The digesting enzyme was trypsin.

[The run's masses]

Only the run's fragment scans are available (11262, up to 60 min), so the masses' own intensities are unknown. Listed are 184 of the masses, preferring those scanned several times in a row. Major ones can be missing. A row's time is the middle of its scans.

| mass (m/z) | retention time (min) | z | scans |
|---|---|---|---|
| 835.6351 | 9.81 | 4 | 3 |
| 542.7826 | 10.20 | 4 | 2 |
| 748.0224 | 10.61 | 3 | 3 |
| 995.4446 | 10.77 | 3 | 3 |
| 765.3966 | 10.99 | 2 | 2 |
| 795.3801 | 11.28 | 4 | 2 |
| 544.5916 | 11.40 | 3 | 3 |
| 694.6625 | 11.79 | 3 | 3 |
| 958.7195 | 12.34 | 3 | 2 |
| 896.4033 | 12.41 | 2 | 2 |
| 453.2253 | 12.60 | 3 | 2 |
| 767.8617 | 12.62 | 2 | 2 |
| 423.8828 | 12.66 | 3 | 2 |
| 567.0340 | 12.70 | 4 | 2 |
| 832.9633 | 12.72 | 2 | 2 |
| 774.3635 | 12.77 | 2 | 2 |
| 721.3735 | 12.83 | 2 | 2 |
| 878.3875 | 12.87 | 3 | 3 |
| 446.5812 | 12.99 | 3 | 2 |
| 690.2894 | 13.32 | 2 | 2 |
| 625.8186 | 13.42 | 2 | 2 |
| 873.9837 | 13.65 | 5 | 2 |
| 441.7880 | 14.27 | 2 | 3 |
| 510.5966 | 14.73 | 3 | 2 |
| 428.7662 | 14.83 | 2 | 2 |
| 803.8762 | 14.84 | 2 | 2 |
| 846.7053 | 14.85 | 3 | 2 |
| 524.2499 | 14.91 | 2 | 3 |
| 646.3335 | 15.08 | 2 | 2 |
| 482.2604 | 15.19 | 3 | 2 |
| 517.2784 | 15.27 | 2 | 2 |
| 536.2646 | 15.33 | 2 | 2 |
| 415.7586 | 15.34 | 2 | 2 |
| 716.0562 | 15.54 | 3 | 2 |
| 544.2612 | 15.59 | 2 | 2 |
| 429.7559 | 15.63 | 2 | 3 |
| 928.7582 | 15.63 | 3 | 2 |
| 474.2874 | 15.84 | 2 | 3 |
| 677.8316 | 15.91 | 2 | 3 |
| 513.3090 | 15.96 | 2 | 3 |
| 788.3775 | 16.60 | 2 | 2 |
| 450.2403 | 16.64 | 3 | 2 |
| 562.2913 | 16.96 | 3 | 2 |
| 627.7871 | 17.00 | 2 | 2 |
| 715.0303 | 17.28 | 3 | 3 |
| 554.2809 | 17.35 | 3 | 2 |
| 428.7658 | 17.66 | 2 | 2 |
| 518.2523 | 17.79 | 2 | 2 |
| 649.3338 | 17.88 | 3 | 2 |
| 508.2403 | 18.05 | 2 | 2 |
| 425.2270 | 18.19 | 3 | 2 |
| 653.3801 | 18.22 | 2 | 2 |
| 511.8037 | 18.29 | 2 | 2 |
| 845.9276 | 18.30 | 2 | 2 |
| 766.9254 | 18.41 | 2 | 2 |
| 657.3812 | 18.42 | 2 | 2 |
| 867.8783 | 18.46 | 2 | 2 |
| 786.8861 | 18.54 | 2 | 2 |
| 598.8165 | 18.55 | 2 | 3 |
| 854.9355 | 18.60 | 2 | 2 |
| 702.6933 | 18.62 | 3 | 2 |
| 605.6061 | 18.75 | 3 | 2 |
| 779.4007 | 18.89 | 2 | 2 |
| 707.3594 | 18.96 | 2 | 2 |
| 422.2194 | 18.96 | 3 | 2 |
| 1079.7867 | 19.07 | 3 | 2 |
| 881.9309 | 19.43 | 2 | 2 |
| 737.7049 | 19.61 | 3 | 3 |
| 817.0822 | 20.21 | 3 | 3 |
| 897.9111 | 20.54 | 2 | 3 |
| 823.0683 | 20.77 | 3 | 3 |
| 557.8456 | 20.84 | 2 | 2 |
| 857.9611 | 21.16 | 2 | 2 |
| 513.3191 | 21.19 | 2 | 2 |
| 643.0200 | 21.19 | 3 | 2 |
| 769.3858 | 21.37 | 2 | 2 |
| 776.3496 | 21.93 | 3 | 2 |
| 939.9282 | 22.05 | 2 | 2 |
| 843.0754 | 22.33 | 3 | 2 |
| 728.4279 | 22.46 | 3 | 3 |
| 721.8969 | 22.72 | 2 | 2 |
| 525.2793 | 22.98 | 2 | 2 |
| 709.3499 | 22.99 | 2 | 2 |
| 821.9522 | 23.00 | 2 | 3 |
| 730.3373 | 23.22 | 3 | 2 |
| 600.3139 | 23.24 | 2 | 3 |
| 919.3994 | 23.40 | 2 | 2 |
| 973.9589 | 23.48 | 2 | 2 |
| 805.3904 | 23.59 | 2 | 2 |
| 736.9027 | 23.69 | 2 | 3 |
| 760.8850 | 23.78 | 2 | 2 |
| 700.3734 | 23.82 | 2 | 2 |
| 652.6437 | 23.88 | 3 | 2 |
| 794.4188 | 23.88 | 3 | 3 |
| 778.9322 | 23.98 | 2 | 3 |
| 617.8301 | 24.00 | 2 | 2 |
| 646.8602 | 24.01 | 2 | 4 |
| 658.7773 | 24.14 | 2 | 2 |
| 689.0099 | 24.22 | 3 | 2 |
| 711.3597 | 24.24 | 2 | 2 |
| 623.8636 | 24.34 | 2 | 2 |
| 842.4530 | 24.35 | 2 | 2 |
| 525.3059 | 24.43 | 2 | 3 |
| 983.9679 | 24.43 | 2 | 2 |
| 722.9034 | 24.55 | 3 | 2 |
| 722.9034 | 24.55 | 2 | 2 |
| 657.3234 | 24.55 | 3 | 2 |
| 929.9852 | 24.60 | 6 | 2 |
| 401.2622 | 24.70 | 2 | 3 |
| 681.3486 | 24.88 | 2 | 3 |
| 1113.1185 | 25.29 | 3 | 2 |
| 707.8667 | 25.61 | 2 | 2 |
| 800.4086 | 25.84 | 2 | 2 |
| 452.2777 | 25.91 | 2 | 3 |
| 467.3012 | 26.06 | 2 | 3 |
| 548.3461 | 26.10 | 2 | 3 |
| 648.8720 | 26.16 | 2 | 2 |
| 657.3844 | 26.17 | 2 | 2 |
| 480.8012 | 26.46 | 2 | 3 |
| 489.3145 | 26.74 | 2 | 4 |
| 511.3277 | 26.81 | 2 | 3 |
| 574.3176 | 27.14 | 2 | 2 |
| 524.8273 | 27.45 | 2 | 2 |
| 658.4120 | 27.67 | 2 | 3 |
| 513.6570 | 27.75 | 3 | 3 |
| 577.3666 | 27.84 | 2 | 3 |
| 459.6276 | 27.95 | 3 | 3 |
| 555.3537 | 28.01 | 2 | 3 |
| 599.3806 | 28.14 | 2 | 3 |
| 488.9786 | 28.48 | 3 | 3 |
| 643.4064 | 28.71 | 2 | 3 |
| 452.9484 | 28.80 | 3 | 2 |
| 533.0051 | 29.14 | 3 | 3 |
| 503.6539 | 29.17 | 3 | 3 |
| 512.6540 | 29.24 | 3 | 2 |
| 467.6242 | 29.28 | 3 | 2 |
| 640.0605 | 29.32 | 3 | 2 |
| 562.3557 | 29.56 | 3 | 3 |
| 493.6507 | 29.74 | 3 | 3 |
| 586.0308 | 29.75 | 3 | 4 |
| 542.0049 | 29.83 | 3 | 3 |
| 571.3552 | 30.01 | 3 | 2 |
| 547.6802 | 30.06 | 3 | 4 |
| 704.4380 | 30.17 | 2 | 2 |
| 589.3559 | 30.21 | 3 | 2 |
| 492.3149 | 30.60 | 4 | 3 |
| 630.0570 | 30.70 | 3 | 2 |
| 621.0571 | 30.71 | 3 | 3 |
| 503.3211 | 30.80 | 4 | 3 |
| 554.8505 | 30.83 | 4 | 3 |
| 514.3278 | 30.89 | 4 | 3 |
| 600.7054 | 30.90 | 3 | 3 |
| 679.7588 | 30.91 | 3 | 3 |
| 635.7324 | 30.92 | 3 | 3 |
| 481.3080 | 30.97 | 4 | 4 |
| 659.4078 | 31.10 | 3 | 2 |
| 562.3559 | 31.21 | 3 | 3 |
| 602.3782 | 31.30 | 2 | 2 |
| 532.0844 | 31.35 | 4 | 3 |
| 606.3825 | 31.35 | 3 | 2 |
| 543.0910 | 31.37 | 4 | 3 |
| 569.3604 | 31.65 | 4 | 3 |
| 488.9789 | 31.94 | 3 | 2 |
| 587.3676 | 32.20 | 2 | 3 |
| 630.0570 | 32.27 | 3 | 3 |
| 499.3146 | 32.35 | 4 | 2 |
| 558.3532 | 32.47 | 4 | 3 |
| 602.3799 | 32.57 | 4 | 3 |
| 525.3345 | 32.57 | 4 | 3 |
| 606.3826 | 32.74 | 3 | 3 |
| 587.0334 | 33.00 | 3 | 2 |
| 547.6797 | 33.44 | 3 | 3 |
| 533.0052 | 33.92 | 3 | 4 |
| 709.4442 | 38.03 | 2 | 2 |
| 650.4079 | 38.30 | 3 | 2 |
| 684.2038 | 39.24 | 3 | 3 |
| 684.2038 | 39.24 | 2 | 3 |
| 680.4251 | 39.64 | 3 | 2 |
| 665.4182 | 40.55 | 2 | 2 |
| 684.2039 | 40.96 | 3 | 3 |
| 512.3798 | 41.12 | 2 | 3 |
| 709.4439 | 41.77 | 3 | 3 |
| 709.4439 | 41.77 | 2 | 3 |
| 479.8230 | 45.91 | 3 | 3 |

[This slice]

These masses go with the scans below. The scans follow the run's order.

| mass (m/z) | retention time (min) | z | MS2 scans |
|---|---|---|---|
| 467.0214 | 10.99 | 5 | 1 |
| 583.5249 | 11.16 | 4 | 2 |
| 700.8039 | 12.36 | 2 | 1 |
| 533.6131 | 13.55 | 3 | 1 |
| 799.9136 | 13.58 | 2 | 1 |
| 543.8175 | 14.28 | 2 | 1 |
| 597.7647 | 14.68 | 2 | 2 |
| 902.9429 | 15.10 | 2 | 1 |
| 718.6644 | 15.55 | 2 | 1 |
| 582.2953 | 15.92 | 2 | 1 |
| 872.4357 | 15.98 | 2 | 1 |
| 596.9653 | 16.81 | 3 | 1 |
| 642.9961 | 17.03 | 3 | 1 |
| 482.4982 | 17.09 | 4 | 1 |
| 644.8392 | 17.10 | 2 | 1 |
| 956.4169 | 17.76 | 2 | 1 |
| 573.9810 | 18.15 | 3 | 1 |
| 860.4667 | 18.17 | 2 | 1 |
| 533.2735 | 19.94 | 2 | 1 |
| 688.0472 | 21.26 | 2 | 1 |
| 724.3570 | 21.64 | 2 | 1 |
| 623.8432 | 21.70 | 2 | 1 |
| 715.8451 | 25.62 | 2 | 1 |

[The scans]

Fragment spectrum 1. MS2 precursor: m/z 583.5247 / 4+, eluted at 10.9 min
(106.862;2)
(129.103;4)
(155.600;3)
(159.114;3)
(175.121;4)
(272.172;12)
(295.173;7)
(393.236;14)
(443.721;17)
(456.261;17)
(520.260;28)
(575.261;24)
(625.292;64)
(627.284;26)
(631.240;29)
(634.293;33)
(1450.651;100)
Annotated peaks: 175.121 [y1]; 272.172 [y2]; 520.260 [y4]; 393.236 [b3]; 634.293 [b11 2+]; 456.261 [y4-CH4SO]; 443.721 [b8-H2O 2+]; 575.261 [b10-NH3 2+]; 625.292 [b11-H2O 2+]
Top hit: RVHEHTGSFDTPSSSSVTM[Oxidation]PR
Confidence in the match: fairly high
Also possible: none

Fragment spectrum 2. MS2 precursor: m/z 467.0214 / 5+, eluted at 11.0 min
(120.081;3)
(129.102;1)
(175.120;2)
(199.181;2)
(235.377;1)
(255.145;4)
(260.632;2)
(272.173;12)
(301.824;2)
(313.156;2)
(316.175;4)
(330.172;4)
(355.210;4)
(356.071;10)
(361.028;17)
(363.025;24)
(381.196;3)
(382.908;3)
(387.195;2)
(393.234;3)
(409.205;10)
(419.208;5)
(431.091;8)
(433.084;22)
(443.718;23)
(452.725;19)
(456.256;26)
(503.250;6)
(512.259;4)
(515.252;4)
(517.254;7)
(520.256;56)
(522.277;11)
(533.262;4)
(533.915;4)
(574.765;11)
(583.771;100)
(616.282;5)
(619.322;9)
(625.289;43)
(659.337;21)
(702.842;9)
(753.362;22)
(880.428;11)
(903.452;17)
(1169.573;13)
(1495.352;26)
The same neutral mass as scan 1, at another charge and at about the same time. Recurring here: scan 1's b3, y1, y2 and y4.
Annotated peaks: 175.120 [y1]; 272.173 [y2]; 419.208 [y3]; 520.256 [y4]; 260.632 [y4 2+]; 619.322 [y5]; 880.428 [y8]; 393.234 [b3]; 522.277 [b4]; 659.337 [b5]; 330.172 [b5 2+]; 409.205 [b7 2+]; 452.725 [b8 2+]; 583.771 [b10 2+]; 255.145 [y2-NH3]; 355.210 [y3-CH4SO]; 456.256 [y4-CH4SO]; 903.452 [y9-CH4SO]; 120.081 [b2-NH3 2+]; 443.718 [b8-H2O 2+]; 517.254 [b9-H2O 2+]; 574.765 [b10-H2O 2+]; 625.289 [b11-H2O 2+]
Top hit: RVHEHTGSFDTPSSSSVTM[Oxidation]PR
Confidence in the match: high
Also possible: none

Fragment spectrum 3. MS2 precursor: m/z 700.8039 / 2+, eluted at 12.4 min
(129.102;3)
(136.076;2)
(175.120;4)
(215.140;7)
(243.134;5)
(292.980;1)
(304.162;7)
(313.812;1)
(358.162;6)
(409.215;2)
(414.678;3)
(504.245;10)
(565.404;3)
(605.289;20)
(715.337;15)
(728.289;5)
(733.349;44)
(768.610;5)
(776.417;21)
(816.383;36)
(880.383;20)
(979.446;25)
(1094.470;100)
Annotated peaks: 175.120 [y1]; 304.162 [y2]; 504.245 [y4]; 605.289 [y5]; 733.349 [y6]; 880.383 [y7]; 243.134 [b2]; 358.162 [b3]; 715.337 [y6-H2O]; 816.383 [y7-CH4SO]; 979.446 [y8-CH4SO]; 215.140 [a2]; 136.076 [imm. Y]
Top hit: LEDYM[Oxidation]QTAEER
Confidence in the match: high
Also possible: none

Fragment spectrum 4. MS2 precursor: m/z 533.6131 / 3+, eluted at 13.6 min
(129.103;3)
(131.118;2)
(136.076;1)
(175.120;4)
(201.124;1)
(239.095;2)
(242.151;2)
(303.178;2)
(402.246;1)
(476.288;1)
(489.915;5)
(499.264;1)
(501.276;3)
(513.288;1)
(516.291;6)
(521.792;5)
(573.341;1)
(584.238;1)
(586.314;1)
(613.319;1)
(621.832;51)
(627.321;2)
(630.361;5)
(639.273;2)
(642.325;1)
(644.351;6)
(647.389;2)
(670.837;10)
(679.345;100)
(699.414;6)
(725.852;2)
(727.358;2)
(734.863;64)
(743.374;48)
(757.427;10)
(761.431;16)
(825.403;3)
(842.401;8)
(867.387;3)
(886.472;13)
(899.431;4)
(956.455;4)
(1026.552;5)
Annotated peaks: 175.120 [y1]; 303.178 [y2]; 402.246 [y3]; 516.291 [y4]; 644.351 [y5]; 757.427 [y6]; 886.472 [y7]; 521.792 [y8 2+]; 586.314 [y9 2+]; 621.832 [y10 2+]; 679.345 [y11 2+]; 743.374 [y12 2+]; 242.151 [b2]; 842.401 [b7]; 499.264 [y4-NH3]; 627.321 [y5-NH3]; 613.319 [y10-NH3 2+]; 670.837 [y11-NH3 2+]; 734.863 [y12-NH3 2+]
Top hit: LQDAERELQNVQR
Confidence in the match: high
Also possible: none

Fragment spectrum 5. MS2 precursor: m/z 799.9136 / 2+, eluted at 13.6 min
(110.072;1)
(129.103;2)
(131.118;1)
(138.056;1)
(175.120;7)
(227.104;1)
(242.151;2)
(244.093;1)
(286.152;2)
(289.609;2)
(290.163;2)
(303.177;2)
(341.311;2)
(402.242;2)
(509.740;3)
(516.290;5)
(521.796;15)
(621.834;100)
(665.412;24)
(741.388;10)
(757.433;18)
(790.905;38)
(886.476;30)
The same neutral mass as scan 4, in a different charge state and at about the same time. The peaks in common include scan 4's y1, y2, y3, y4, y6, y7, y8 2+ and y10 2+.
Annotated peaks: 175.120 [y1]; 303.177 [y2]; 402.242 [y3]; 516.290 [y4]; 757.433 [y6]; 886.476 [y7]; 521.796 [y8 2+]; 621.834 [y10 2+]; 242.151 [b2]; 286.152 [y2-NH3]; 790.905 [parent-H2O 2+]; 244.093 [internal QD]
Top hit: LQDAERELQNVQR
Confidence in the match: high
Also possible: none

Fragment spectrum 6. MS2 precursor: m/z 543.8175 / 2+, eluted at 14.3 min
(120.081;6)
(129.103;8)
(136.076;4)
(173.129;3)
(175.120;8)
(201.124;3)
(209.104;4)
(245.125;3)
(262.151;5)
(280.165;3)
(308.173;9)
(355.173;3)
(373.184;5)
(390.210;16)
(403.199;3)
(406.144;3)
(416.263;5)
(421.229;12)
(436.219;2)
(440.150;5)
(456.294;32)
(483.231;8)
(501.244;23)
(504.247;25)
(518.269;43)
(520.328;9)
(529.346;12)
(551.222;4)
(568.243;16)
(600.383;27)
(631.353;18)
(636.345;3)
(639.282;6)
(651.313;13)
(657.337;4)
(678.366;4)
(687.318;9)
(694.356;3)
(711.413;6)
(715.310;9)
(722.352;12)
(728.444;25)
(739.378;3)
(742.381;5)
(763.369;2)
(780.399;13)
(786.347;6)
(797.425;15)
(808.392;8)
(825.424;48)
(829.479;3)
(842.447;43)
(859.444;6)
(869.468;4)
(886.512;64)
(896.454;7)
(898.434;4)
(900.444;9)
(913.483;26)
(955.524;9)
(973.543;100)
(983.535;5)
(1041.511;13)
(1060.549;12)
Annotated peaks: 175.120 [y1]; 416.263 [y3]; 529.346 [y4]; 600.383 [y5]; 728.444 [y6]; 886.512 [y8]; 973.543 [y9]; 201.124 [b2]; 711.413 [y6-NH3]; 955.524 [y9-H2O]; 173.129 [a2]
Top hit: ISGTQALIQR
Confidence in the match: high
Also possible: none

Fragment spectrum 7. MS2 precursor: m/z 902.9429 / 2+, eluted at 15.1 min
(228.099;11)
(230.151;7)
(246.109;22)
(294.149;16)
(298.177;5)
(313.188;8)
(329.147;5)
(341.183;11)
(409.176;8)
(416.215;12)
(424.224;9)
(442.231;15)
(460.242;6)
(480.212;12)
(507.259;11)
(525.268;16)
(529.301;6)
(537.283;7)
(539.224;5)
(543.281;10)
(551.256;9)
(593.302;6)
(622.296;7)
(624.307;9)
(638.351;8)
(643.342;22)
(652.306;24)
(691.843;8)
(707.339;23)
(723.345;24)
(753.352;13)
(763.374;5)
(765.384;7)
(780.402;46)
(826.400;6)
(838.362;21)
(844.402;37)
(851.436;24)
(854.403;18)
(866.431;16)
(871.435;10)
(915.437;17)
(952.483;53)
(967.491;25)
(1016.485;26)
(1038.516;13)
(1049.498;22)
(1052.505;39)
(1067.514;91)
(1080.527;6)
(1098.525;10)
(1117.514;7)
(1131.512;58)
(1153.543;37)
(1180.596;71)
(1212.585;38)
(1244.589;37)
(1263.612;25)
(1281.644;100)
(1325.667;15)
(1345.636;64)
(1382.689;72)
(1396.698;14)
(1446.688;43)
Annotated peaks: 294.149 [y2]; 409.176 [y3]; 480.212 [y4]; 593.302 [y5]; 707.339 [y6]; 844.402 [y7]; 915.437 [y8]; 1016.485 [y9]; 1131.512 [y10]; 1244.589 [y11]; 1345.636 [y12]; 1446.688 [y13]; 780.402 [y14 2+]; 246.109 [b3]; 460.242 [b5]; 1212.585 [b12]; 1325.667 [b13]; 1396.698 [b14]; 230.151 [y2-CH4SO]; 416.215 [y4-CH4SO]; 529.301 [y5-CH4SO]; 643.342 [y6-CH4SO]; 826.400 [y7-H2O]; 851.436 [y8-CH4SO]; 952.483 [y9-CH4SO]; 1067.514 [y10-CH4SO]; 1180.596 [y11-CH4SO]; 1281.644 [y12-CH4SO]; 1382.689 [y13-CH4SO]; 228.099 [b3-H2O]; 341.183 [b4-H2O]; 442.231 [b5-H2O]; 543.281 [b6-H2O]; 1080.527 [b11-H2O]
Top hit: SGTLTTLDTAHNIADM[Oxidation]K
Confidence in the match: high
Also possible: none

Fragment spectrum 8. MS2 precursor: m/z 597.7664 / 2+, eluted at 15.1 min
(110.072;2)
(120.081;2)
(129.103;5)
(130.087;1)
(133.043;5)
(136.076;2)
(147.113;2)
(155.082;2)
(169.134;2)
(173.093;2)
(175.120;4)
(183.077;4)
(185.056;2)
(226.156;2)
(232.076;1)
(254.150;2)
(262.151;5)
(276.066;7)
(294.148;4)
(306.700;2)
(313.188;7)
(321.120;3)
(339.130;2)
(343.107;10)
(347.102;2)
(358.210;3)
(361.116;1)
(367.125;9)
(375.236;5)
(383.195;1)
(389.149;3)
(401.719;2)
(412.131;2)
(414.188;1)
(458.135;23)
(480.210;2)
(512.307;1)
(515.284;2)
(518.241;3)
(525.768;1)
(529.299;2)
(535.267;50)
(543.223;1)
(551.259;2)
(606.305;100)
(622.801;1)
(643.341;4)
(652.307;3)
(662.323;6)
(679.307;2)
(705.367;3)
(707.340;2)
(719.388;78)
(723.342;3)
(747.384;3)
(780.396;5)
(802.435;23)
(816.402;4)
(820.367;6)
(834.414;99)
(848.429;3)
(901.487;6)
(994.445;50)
Annotated peaks: 175.120 [y1]; 262.151 [y2]; 375.236 [y3]; 535.267 [y4]; 606.305 [y5]; 719.388 [y6]; 834.414 [y7]; 994.445 [y8]; 361.116 [b3]; 358.210 [y3-NH3]; 518.241 [y4-NH3]; 816.402 [y7-H2O]; 183.077 [b2-H2O]; 343.107 [b3-H2O]; 458.135 [b4-H2O]; 173.093 [a2]; 232.076 [internal AC[Carbamidomethyl]]; 276.066 [internal C[Carbamidomethyl]D]; 347.102 [internal AC[Carbamidomethyl]D]; 389.149 [internal C[Carbamidomethyl]DL]; 133.043 [imm. C(cam)]
Top hit: EAC[Carbamidomethyl]DLAC[Carbamidomethyl]LSR
Confidence in the match: high
Also possible: none

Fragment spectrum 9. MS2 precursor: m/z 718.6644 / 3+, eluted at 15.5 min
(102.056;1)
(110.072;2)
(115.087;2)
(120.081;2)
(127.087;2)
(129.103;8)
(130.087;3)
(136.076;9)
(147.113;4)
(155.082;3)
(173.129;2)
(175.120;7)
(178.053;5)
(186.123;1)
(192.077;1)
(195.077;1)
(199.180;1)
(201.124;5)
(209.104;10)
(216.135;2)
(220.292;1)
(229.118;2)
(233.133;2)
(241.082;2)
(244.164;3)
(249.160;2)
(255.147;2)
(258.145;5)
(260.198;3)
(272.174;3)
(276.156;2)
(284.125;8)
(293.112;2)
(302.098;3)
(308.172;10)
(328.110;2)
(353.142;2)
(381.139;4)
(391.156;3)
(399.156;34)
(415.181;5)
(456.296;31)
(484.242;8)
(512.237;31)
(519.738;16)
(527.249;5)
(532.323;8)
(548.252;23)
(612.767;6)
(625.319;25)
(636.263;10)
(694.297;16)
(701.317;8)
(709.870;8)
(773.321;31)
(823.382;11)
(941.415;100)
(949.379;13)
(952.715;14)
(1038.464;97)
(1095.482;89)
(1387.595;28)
Annotated peaks: 147.113 [y1]; 276.156 [y2]; 636.263 [y5]; 773.321 [y6]; 941.415 [y8]; 1038.464 [y9]; 519.738 [y9 2+]; 1095.482 [y10]; 548.252 [y10 2+]; 612.767 [y11 2+]; 1387.595 [y12]; 694.297 [y12 2+]; 129.103 [y1-H2O]; 130.087 [y1-NH3]; 258.145 [y2-H2O]; 115.087 [a2]; 127.087 [internal PG-CO]; 155.082 [internal PG]; 201.124 [internal DI-CO]; 209.104 [internal AH]; 229.118 [internal DI]; 284.125 [internal PGE]; 293.112 [internal YE]; 302.098 [internal GED]; 415.181 [internal GEDI]; 512.237 [internal PGEDI]; 625.319 [internal PGEDII]; 102.056 [imm. E]; 110.072 [imm. H]; 136.076 [imm. Y]
Top hit: AAPGEDIIYEGPPAHAC[Carbamidomethyl]EEK
Confidence in the match: fairly high
Also possible: none

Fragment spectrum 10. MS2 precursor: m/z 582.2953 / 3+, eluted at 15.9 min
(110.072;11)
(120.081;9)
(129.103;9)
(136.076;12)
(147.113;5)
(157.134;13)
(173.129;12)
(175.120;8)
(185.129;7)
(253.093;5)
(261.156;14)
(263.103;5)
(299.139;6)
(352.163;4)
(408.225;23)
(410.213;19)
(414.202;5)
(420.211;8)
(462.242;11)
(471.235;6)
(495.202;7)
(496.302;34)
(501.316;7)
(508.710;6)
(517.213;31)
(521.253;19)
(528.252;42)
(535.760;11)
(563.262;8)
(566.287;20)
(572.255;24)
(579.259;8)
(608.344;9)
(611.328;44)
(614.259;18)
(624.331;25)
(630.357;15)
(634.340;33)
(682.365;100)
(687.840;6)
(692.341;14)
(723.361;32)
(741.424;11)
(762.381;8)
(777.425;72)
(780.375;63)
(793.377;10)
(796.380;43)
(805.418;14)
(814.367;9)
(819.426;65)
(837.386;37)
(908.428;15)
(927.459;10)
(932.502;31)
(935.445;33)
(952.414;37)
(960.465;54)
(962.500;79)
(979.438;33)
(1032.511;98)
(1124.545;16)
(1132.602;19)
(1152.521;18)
Annotated peaks: 147.113 [y1]; 261.156 [y3]; 408.225 [y4]; 608.344 [y6]; 723.361 [y7]; 935.445 [y9]; 1032.511 [y10]; 687.840 [y13 2+]; 780.375 [y15 2+]; 185.129 [b2]; 129.103 [y1-H2O]; 157.134 [a2]; 120.081 [imm. F]
Top hit: ALNAARDPPDDSLFGGK with an M+1 precursor
Confidence in the match: high
Also possible: none

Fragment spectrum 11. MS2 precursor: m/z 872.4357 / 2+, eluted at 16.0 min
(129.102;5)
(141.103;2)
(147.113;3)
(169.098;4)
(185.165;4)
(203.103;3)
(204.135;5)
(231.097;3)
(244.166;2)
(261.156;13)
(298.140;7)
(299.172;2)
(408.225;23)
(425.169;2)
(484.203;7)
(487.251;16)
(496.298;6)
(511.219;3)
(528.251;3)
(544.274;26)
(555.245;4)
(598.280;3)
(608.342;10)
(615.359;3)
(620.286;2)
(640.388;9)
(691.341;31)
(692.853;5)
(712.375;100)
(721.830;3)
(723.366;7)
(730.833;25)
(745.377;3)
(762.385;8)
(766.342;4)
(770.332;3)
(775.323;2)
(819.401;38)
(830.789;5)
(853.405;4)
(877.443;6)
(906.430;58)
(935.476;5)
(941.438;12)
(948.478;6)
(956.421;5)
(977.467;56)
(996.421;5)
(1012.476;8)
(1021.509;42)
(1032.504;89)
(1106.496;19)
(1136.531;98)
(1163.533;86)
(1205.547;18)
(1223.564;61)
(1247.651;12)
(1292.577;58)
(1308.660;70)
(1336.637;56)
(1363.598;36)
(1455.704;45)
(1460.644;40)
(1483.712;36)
Annotated peaks: 147.113 [y1]; 204.135 [y2]; 261.156 [y3]; 408.225 [y4]; 608.342 [y6]; 723.366 [y7]; 1032.504 [y10]; 299.172 [b3]; 712.375 [b7]; 1021.509 [b10]; 1136.531 [b11]; 1223.564 [b12]; 1336.637 [b13]; 1483.712 [b14]; 129.102 [y1-H2O]; 1205.547 [b12-H2O]; 1308.660 [a13]; 425.169 [internal DPPD]
Top hit: ALNAARDPPDDSLFGGK
Confidence in the match: high
Also possible: none

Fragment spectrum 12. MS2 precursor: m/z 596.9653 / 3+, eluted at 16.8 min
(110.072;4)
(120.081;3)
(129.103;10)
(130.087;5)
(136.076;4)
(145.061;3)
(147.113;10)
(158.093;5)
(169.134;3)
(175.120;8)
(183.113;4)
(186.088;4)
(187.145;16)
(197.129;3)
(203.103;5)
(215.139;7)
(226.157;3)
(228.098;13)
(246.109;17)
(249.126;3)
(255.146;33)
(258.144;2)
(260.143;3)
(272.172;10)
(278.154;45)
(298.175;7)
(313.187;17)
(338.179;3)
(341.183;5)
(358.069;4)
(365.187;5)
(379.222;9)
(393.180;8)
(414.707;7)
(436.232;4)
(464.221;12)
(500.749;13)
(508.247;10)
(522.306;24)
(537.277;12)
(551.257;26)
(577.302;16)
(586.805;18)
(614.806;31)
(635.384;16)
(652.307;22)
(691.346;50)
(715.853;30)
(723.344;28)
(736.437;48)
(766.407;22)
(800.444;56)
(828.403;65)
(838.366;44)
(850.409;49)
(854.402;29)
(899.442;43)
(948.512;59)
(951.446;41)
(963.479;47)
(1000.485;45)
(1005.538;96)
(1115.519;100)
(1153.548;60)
Compared with scan 7, the neutral mass is about 16.00 Da lighter. The peaks in common include that scan's b3. Moved by the same mass: scan 7's y2 to 278.154, y3 to 393.180, y4 to 464.221, y5 to 577.302, y6 to 691.346.
Annotated peaks: 147.113 [y1]; 278.154 [y2]; 393.180 [y3]; 464.221 [y4]; 577.302 [y5]; 691.346 [y6]; 828.403 [y7]; 414.707 [y7 2+]; 899.442 [y8]; 1000.485 [y9]; 500.749 [y9 2+]; 1115.519 [y10]; 614.806 [y11 2+]; 715.853 [y13 2+]; 145.061 [b2]; 246.109 [b3]; 129.103 [y1-H2O]; 130.087 [y1-NH3]; 260.143 [y2-H2O]; 228.098 [b3-H2O]; 341.183 [b4-H2O]; 436.232 [internal AHNI]; 110.072 [imm. H]
Top hit: SGTLTTLDTAHNIADMK
Confidence in the match: high
Also possible: none
Likely co-fragmented peptide: NAGPDTIALYR (2+, m/z 595.81): 175.120 [y1]; 186.088 [b2]; 522.306 [y4]; 635.384 [y5]; 736.437 [y6]; 948.512 [y8]; 1005.538 [y9]

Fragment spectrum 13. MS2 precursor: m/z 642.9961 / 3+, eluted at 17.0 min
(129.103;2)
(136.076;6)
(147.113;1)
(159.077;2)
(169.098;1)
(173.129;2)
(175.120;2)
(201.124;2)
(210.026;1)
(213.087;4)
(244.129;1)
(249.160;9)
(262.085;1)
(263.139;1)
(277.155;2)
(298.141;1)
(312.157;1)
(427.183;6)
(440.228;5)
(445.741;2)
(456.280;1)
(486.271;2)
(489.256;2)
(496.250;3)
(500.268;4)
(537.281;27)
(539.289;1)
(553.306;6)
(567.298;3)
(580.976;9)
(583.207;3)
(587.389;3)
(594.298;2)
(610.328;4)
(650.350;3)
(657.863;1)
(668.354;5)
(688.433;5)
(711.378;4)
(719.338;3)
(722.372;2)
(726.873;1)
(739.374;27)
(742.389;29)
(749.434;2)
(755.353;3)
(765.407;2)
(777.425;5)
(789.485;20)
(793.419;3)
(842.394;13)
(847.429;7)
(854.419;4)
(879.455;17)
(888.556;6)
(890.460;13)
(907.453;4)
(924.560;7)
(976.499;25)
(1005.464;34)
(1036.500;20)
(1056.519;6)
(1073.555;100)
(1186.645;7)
Annotated peaks: 175.120 [y1]; 496.250 [y4]; 742.389 [y6]; 879.455 [y7]; 440.228 [y7 2+]; 976.499 [y8]; 1073.555 [y9]; 537.281 [y9 2+]; 1186.645 [y10]; 657.863 [y11 2+]; 580.976 [y15 3+]; 854.419 [b8]; 1056.519 [y9-NH3]; 159.077 [a2]; 169.098 [internal AP]; 213.087 [internal PD]; 244.129 [internal DK]; 312.157 [internal PDV]; 427.183 [internal PDVD]; 456.280 [internal VDKL]; 136.076 [imm. Y]
Top hit: DAPDVDKLPPHVFYASR
Confidence in the match: high
Also possible: none
Likely co-fragmented peptide: REPAVGEPAEVTTTVLVR (3+, m/z 642.02): 587.389 [y5]; 610.328 [b6]; 688.433 [y6]; 739.374 [b7]; 789.485 [y7]; 888.556 [y8]

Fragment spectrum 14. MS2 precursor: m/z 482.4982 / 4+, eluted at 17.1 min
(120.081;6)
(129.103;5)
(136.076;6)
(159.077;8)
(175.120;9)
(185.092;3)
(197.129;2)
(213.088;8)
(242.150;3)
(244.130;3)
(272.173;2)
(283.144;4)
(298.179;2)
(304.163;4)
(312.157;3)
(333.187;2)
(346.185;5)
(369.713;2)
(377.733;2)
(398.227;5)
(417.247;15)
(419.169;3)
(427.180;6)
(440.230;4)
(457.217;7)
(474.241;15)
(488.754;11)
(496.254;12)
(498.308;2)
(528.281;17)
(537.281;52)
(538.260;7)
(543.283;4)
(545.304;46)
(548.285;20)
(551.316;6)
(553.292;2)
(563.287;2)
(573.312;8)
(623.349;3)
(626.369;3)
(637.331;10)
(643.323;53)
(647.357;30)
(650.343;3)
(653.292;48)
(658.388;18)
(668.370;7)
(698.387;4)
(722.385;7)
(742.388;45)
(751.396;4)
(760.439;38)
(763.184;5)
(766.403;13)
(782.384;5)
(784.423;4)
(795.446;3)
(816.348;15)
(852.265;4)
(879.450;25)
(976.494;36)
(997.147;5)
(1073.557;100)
Same neutral mass as scan 13, in a different charge state and at about the same time. The peaks in common include that scan's y1, y4, y6, y7, y7 2+, y8, y9 and y9 2+.
Annotated peaks: 175.120 [y1]; 333.187 [y3]; 496.254 [y4]; 643.323 [y5]; 742.388 [y6]; 879.450 [y7]; 440.230 [y7 2+]; 976.494 [y8]; 488.754 [y8 2+]; 1073.557 [y9]; 537.281 [y9 2+]; 528.281 [y9-H2O 2+]; 159.077 [a2]; 185.092 [internal PD-CO]; 213.088 [internal PD]; 244.130 [internal DK]; 312.157 [internal PDV]; 427.180 [internal PDVD]; 120.081 [imm. F]; 136.076 [imm. Y]
Top hit: DAPDVDKLPPHVFYASR
Confidence in the match: high
Also possible: none

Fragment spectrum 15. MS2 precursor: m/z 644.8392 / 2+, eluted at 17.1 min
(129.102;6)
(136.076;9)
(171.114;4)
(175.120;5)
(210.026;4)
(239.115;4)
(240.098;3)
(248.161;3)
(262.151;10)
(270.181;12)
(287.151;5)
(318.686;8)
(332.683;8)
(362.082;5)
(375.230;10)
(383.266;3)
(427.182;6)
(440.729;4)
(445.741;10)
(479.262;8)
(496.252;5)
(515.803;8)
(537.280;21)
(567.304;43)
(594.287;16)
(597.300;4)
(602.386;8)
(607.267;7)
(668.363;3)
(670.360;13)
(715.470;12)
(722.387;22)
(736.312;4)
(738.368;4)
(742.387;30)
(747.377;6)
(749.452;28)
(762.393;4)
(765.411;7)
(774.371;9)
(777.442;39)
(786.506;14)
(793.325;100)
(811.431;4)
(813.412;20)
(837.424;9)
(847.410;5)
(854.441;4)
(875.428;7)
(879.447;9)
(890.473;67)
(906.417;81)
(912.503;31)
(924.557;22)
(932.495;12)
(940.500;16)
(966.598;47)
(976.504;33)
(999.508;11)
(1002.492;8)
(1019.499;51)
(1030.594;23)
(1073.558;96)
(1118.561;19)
Annotated peaks: 175.120 [y1]; 262.151 [y2]; 607.267 [y5]; 736.312 [y6]; 793.325 [y7]; 906.417 [y8]; 1019.499 [y9]; 1118.561 [y10]; 171.114 [b2]; 270.181 [b3]; 383.266 [b4]; 912.503 [b9]
Top hit: AVVLLGEETDSR
Confidence in the match: high
Also possible: none

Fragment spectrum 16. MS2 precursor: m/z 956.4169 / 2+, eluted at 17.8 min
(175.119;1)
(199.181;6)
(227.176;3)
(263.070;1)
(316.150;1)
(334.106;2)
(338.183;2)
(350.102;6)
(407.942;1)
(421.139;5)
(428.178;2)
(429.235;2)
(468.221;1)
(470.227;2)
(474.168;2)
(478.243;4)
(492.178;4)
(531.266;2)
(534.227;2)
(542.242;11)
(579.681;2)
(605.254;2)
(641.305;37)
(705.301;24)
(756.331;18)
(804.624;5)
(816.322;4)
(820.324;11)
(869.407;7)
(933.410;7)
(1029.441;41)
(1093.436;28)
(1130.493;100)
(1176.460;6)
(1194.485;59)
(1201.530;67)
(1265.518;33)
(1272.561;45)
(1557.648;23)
Annotated peaks: 175.119 [y1]; 338.183 [y2]; 542.242 [y4]; 705.301 [y5]; 820.324 [y6]; 933.410 [y7]; 1093.436 [y8]; 1194.485 [y9]; 1265.518 [y10]; 227.176 [b2]; 429.235 [b4]; 478.243 [y4-CH4SO]; 641.305 [y5-CH4SO]; 756.331 [y6-CH4SO]; 1029.441 [y8-CH4SO]; 1130.493 [y9-CH4SO]; 1176.460 [y9-H2O]; 1201.530 [y10-CH4SO]; 1272.561 [y11-CH4SO]; 199.181 [a2]; 316.150 [internal ISD]; 334.106 [internal DM[Oxidation]A]; 350.102 [internal SDM[Oxidation]]; 421.139 [internal SDM[Oxidation]A]
Top hit: IISDM[Oxidation]AATC[Carbamidomethyl]LDYGM[Oxidation]YR
Confidence in the match: high
Also possible: none

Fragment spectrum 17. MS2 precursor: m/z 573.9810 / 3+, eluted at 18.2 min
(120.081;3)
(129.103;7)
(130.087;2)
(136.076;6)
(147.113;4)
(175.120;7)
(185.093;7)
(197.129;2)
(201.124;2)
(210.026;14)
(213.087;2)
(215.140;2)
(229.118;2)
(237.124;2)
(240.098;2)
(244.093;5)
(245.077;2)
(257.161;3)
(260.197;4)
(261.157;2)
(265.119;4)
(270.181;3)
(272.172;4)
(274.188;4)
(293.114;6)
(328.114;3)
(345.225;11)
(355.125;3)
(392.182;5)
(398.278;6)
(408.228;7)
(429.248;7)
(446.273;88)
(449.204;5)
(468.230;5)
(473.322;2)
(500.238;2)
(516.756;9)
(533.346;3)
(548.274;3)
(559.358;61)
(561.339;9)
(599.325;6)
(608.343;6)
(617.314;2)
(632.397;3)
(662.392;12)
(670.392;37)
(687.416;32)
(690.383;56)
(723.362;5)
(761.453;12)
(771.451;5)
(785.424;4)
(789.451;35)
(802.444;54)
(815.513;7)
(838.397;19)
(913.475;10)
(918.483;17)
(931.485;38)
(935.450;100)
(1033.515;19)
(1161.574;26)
Annotated peaks: 175.120 [y1]; 274.188 [y2]; 345.225 [y3]; 446.273 [y4]; 559.358 [y5]; 687.416 [y6]; 802.444 [y7]; 931.485 [y8]; 398.278 [b4]; 561.339 [b5]; 690.383 [b6]; 789.451 [b7]; 918.483 [b8]; 1033.515 [b9]; 1161.574 [b10]; 257.161 [y2-NH3]; 429.248 [y4-NH3]; 670.392 [y6-NH3]; 785.424 [y7-NH3]; 913.475 [y8-H2O]; 272.172 [b5-H2O 2+]; 771.451 [b7-H2O]; 533.346 [a5]; 662.392 [a6]; 761.453 [a7]; 197.129 [internal IT-H2O]; 201.124 [internal EV-CO]; 215.140 [internal IT]; 229.118 [internal EV]; 244.093 [internal DQ]; 245.077 [internal ED]; 265.119 [internal YE-CO]; 270.181 [internal LGV]; 293.114 [internal YE]; 392.182 [internal VYE]; 449.204 [internal GVYE]; 136.076 [imm. Y]
Top hit: KLGVYEVEDQITAVR
Confidence in the match: high
Also possible: none
Likely co-fragmented peptide: DPPDDSLFGGK (2+, m/z 574.27): 147.113 [y1]; 213.087 [b2]; 261.157 [y3]; 408.228 [y4]; 608.343 [y6]; 838.397 [y8]; 935.450 [y9]

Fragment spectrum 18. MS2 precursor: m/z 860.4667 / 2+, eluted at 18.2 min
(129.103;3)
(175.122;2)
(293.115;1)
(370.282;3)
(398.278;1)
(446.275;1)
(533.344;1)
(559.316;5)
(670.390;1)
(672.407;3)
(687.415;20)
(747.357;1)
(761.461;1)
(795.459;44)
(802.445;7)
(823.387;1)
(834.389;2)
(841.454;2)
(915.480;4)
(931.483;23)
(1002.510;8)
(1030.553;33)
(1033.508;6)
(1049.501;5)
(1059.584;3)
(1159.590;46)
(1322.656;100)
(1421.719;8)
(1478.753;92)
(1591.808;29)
The same neutral mass as scan 17, at another charge and at about the same time. Shared peaks include scan 17's b4, b9, y1, y4, y6, y7 and y8.
Annotated peaks: 175.122 [y1]; 446.275 [y4]; 687.415 [y6]; 802.445 [y7]; 931.483 [y8]; 1030.553 [y9]; 1159.590 [y10]; 1322.656 [y11]; 1421.719 [y12]; 1478.753 [y13]; 1591.808 [y14]; 398.278 [b4]; 1033.508 [b9]; 670.390 [y6-NH3]; 370.282 [a4]; 293.115 [internal YE]
Top hit: KLGVYEVEDQITAVR
Confidence in the match: high
Also possible: none

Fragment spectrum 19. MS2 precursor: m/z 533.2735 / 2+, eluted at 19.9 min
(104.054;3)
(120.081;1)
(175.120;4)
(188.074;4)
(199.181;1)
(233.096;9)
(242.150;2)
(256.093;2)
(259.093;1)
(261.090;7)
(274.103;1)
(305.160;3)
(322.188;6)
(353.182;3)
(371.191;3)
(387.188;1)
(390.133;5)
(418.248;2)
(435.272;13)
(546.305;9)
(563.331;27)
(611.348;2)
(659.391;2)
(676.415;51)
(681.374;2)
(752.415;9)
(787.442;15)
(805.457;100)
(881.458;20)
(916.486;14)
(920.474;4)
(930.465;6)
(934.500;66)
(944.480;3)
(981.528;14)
Annotated peaks: 175.120 [y1]; 322.188 [y2]; 435.272 [y3]; 563.331 [y4]; 676.415 [y5]; 805.457 [y6]; 934.500 [y7]; 261.090 [b2]; 390.133 [b3]; 305.160 [y2-NH3]; 418.248 [y3-NH3]; 546.305 [y4-NH3]; 659.391 [y5-NH3]; 787.442 [y6-H2O]; 916.486 [y7-H2O]; 233.096 [a2]; 242.150 [internal LQ]; 259.093 [internal EE]; 353.182 [internal ELQ-H2O]; 371.191 [internal ELQ]; 104.054 [imm. M]; 120.081 [imm. F]
Top hit: MEELQIFR
Confidence in the match: high
Also possible: none

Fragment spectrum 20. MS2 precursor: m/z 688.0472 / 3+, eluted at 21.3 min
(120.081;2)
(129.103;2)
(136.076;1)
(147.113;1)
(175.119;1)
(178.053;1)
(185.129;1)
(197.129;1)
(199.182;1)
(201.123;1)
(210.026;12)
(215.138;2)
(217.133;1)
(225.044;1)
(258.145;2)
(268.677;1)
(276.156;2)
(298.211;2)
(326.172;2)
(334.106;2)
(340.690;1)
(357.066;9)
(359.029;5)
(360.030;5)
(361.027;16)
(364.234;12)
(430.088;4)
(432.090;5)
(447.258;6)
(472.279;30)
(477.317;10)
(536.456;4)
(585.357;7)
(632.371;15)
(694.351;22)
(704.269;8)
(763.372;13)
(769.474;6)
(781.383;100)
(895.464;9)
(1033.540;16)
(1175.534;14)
Annotated peaks: 147.113 [y1]; 276.156 [y2]; 472.279 [y4]; 585.357 [y5]; 769.474 [y7]; 694.351 [y13 2+]; 364.234 [b3]; 477.317 [b4]; 1033.540 [b10]; 129.103 [y1-H2O]; 258.145 [y2-H2O]; 199.182 [a2]; 298.211 [internal LAI]; 326.172 [internal PVE]; 334.106 [internal GEM[Oxidation]]
Top hit: LLHIPTGDGEM[Oxidation]LAILPVEK
Confidence in the match: high
Also possible: none

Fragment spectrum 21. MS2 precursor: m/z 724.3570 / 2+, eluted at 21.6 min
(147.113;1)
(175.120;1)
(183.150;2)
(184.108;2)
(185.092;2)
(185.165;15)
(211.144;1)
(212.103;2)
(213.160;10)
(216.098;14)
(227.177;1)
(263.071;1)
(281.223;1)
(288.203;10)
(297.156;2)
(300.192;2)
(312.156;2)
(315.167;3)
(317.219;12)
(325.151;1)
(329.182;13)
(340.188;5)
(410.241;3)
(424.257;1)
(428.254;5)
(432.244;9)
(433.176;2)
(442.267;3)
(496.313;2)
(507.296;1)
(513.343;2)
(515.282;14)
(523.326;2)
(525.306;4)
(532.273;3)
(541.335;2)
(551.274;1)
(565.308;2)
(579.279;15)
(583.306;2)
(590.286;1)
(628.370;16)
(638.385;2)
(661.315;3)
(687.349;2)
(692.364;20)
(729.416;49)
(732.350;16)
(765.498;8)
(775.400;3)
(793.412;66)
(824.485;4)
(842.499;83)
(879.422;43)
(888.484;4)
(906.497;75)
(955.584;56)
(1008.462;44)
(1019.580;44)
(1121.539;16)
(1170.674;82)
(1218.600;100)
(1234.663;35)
Annotated peaks: 175.120 [y1]; 288.203 [y2]; 532.273 [y4]; 661.315 [y5]; 732.350 [y6]; 879.422 [y7]; 1008.462 [y8]; 1121.539 [y9]; 1218.600 [y10]; 212.103 [b2-H2O]; 340.188 [internal PLE]
Top hit: QTPLEFAEEDLR
Confidence in the match: high
Also possible: none

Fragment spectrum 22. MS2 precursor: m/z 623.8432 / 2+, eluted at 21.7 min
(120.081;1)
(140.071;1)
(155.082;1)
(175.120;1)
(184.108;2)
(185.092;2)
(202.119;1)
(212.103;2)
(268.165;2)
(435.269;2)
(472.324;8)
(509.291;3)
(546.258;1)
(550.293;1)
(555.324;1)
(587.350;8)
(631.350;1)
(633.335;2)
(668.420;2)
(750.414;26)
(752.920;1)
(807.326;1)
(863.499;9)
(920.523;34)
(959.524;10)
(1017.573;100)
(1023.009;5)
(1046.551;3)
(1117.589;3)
Annotated peaks: 175.120 [y1]; 472.324 [y4]; 587.350 [y5]; 750.414 [y6]; 863.499 [y7]; 920.523 [y8]; 1017.573 [y9]; 509.291 [y9 2+]; 212.103 [b2-H2O]; 202.119 [a2]; 155.082 [internal PG]; 268.165 [internal PGL]; 546.258 [internal PGLYD]
Top hit: QTPGLYDLLAR
Confidence in the match: high
Also possible: none

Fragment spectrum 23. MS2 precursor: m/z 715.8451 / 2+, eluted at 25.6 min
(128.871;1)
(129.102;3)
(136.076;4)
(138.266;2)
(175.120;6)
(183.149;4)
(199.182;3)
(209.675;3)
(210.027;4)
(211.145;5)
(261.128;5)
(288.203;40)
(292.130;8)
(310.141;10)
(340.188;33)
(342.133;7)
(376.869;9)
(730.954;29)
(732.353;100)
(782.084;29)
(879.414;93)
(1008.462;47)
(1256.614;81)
Relative to scan 21, this peptide measures about 17.02 Da lighter. The peaks in common include that scan's y1, y2, y6, y7 and y8.
Annotated peaks: 175.120 [y1]; 288.203 [y2]; 732.353 [y6]; 879.414 [y7]; 1008.462 [y8]; 310.141 [b3]; 292.130 [b3-H2O]; 183.149 [internal PL-CO]; 211.145 [internal PL]; 340.188 [internal PLE]
Top hit: [Gln->pyro-Glu]-QTPLEFAEEDLR
Confidence in the match: high
Also possible: none

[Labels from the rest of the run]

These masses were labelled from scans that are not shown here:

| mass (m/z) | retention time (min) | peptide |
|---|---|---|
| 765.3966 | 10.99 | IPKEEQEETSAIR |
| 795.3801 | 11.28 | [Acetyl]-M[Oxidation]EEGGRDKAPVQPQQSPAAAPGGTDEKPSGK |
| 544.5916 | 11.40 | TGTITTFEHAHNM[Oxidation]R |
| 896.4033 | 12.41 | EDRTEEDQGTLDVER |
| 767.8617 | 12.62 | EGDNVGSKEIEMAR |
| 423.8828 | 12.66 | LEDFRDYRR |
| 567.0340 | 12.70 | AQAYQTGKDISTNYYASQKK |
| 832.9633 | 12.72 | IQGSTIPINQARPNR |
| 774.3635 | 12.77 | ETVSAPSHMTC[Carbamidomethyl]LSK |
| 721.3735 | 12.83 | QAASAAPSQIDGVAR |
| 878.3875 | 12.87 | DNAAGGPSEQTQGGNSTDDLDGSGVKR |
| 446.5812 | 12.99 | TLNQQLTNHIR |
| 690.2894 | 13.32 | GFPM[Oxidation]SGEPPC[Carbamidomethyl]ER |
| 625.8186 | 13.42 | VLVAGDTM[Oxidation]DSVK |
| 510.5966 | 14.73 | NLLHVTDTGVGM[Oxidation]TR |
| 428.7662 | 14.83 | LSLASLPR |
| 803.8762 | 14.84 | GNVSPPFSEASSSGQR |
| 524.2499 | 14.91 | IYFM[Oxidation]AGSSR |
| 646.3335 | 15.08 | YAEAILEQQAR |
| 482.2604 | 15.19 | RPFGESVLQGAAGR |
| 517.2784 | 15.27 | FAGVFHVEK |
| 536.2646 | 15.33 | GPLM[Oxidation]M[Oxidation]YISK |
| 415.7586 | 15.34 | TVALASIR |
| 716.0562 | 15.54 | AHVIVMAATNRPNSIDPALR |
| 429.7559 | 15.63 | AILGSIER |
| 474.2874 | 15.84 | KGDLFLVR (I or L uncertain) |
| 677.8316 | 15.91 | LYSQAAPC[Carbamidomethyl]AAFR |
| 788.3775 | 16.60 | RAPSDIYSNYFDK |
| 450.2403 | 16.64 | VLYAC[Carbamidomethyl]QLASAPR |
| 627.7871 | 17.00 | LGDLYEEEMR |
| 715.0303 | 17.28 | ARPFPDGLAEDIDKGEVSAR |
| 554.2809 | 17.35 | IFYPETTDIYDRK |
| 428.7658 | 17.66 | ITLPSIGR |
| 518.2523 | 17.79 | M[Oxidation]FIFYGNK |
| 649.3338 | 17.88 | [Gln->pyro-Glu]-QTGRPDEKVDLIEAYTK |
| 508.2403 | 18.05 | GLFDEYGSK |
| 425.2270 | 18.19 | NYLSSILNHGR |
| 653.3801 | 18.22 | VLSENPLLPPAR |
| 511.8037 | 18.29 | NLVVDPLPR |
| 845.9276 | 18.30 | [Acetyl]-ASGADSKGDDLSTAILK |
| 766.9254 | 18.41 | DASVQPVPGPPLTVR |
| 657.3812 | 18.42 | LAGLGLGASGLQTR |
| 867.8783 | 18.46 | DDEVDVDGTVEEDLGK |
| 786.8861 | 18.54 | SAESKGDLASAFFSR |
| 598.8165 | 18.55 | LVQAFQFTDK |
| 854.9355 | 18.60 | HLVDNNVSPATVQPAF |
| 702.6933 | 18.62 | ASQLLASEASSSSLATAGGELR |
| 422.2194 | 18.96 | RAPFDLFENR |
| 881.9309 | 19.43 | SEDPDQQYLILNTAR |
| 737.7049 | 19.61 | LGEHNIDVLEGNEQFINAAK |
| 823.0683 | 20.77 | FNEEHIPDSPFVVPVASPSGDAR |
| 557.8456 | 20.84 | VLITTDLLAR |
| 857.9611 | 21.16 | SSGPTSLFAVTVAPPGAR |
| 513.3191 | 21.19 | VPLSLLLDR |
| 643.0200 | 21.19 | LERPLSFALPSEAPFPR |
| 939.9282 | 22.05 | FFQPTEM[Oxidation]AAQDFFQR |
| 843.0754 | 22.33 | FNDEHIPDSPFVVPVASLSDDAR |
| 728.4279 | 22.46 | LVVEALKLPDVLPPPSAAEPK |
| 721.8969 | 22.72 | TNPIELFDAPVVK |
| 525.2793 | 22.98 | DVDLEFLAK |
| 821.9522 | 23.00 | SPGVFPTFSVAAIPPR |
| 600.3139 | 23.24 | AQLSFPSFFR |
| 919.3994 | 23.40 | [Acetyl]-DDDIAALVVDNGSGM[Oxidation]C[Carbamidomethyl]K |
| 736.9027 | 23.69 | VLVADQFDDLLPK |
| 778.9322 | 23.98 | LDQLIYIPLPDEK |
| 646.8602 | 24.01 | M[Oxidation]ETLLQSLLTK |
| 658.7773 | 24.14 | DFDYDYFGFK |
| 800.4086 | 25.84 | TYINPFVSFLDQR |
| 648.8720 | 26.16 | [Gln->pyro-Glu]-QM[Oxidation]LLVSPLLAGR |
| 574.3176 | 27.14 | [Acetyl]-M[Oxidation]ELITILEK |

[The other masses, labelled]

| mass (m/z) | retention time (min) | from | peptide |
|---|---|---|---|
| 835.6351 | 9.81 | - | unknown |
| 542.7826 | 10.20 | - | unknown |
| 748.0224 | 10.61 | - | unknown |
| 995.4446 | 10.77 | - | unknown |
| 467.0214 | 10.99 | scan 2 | RVHEHTGSFDTPSSSSVTM[Oxidation]PR |
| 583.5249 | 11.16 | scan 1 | RVHEHTGSFDTPSSSSVTM[Oxidation]PR |
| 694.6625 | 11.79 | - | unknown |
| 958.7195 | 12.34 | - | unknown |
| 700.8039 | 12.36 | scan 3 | LEDYM[Oxidation]QTAEER |
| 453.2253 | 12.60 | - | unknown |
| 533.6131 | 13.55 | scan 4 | LQDAERELQNVQR |
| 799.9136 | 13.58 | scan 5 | LQDAERELQNVQR |
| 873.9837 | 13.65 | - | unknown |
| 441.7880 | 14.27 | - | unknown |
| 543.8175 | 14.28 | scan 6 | ISGTQALIQR |
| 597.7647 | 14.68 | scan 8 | EAC[Carbamidomethyl]DLAC[Carbamidomethyl]LSR |
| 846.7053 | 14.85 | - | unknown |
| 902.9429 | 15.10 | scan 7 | SGTLTTLDTAHNIADM[Oxidation]K |
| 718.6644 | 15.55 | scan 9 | AAPGEDIIYEGPPAHAC[Carbamidomethyl]EEK |
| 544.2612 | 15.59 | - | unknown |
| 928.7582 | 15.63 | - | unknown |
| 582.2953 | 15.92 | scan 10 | ALNAARDPPDDSLFGGK with an M+1 precursor |
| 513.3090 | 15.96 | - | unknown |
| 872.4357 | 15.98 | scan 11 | ALNAARDPPDDSLFGGK |
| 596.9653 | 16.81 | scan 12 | SGTLTTLDTAHNIADMK |
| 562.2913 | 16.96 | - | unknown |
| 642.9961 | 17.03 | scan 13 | DAPDVDKLPPHVFYASR |
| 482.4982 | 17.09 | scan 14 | DAPDVDKLPPHVFYASR |
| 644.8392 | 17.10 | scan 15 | AVVLLGEETDSR |
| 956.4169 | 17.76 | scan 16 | IISDM[Oxidation]AATC[Carbamidomethyl]LDYGM[Oxidation]YR |
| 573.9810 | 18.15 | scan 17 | KLGVYEVEDQITAVR |
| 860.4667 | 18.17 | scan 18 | KLGVYEVEDQITAVR |
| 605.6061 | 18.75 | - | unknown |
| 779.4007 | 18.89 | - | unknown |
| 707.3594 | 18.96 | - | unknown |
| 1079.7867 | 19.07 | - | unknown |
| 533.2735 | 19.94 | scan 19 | MEELQIFR |
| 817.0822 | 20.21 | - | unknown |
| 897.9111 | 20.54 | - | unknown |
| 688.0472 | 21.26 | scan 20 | LLHIPTGDGEM[Oxidation]LAILPVEK |
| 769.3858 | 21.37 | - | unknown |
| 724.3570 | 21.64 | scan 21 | QTPLEFAEEDLR |
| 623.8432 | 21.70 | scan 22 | QTPGLYDLLAR |
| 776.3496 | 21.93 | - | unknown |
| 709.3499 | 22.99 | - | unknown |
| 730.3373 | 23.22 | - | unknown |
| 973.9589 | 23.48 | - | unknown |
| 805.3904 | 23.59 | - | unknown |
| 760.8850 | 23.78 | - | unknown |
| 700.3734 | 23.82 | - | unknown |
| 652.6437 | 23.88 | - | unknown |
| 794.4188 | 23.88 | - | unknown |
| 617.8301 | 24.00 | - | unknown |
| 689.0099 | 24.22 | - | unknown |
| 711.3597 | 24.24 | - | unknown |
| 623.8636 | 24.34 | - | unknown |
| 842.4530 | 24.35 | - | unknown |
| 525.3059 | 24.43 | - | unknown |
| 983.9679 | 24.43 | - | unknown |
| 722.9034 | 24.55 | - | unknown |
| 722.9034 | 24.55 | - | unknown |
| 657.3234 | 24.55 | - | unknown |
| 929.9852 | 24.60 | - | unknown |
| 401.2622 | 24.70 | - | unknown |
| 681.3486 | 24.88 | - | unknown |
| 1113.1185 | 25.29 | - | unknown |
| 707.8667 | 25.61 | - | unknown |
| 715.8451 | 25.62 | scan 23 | [Gln->pyro-Glu]-QTPLEFAEEDLR |
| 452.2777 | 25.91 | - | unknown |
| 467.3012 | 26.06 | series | likely a PEG-type polymer or detergent, one of a series with steps of C2H4O |
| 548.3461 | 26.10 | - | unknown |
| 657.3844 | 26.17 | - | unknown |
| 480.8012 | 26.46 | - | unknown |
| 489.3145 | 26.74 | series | likely a PEG-type polymer or detergent, one of a series with steps of C2H4O |
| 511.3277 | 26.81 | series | likely a PEG-type polymer or detergent, one of a series with steps of C2H4O |
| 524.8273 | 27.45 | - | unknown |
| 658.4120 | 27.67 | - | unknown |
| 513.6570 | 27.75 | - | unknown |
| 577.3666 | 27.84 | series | likely a PEG-type polymer or detergent, one of a series with steps of C2H4O |
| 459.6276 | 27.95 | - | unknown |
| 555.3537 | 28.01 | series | likely a PEG-type polymer or detergent, one of a series with steps of C2H4O |
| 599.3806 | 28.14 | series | likely a PEG-type polymer or detergent, one of a series with steps of C2H4O |
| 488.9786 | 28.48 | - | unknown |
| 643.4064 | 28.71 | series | likely a PEG-type polymer or detergent, one of a series with steps of C2H4O |
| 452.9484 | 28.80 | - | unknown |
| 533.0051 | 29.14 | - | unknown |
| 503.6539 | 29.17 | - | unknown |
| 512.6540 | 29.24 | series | likely a PEG-type polymer or detergent, one of a series with steps of C2H4O |
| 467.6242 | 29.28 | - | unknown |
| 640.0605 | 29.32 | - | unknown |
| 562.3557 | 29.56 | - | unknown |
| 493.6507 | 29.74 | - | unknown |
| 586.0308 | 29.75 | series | likely a PEG-type polymer or detergent, one of a series with steps of C2H4O |
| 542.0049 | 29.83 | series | likely a PEG-type polymer or detergent, one of a series with steps of C2H4O |
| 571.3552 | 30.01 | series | likely a PEG-type polymer or detergent, one of a series with steps of C2H4O |
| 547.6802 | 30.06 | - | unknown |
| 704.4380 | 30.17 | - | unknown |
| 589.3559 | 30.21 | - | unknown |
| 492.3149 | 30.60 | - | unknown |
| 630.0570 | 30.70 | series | likely a PEG-type polymer or detergent, one of a series with steps of C2H4O |
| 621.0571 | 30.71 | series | likely a PEG-type polymer or detergent, one of a series with steps of C2H4O |
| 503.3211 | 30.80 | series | likely a PEG-type polymer or detergent, one of a series with steps of C2H4O |
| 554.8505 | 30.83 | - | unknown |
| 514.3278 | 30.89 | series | likely a PEG-type polymer or detergent, one of a series with steps of C2H4O |
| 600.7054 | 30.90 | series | likely a PEG-type polymer or detergent, one of a series with steps of C2H4O |
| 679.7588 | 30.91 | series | likely a PEG-type polymer or detergent, one of a series with steps of C2H4O |
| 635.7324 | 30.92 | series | likely a PEG-type polymer or detergent, one of a series with steps of C2H4O |
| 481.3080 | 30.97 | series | likely a PEG-type polymer or detergent, one of a series with steps of C2H4O |
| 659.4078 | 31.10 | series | likely a PEG-type polymer or detergent, one of a series with steps of C2H4O |
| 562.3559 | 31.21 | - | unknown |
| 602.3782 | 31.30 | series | likely a PEG-type polymer or detergent, one of a series with steps of C2H4O |
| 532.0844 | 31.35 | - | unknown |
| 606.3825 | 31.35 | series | likely a PEG-type polymer or detergent, one of a series with steps of C2H4O |
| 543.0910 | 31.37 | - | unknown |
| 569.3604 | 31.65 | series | likely a PEG-type polymer or detergent, one of a series with steps of C2H4O |
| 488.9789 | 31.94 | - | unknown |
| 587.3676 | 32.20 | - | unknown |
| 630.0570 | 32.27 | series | likely a PEG-type polymer or detergent, one of a series with steps of C2H4O |
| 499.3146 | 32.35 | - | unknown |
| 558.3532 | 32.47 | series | likely a PEG-type polymer or detergent, one of a series with steps of C2H4O |
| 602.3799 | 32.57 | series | likely a PEG-type polymer or detergent, one of a series with steps of C2H4O |
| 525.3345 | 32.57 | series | likely a PEG-type polymer or detergent, one of a series with steps of C2H4O |
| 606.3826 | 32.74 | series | likely a PEG-type polymer or detergent, one of a series with steps of C2H4O |
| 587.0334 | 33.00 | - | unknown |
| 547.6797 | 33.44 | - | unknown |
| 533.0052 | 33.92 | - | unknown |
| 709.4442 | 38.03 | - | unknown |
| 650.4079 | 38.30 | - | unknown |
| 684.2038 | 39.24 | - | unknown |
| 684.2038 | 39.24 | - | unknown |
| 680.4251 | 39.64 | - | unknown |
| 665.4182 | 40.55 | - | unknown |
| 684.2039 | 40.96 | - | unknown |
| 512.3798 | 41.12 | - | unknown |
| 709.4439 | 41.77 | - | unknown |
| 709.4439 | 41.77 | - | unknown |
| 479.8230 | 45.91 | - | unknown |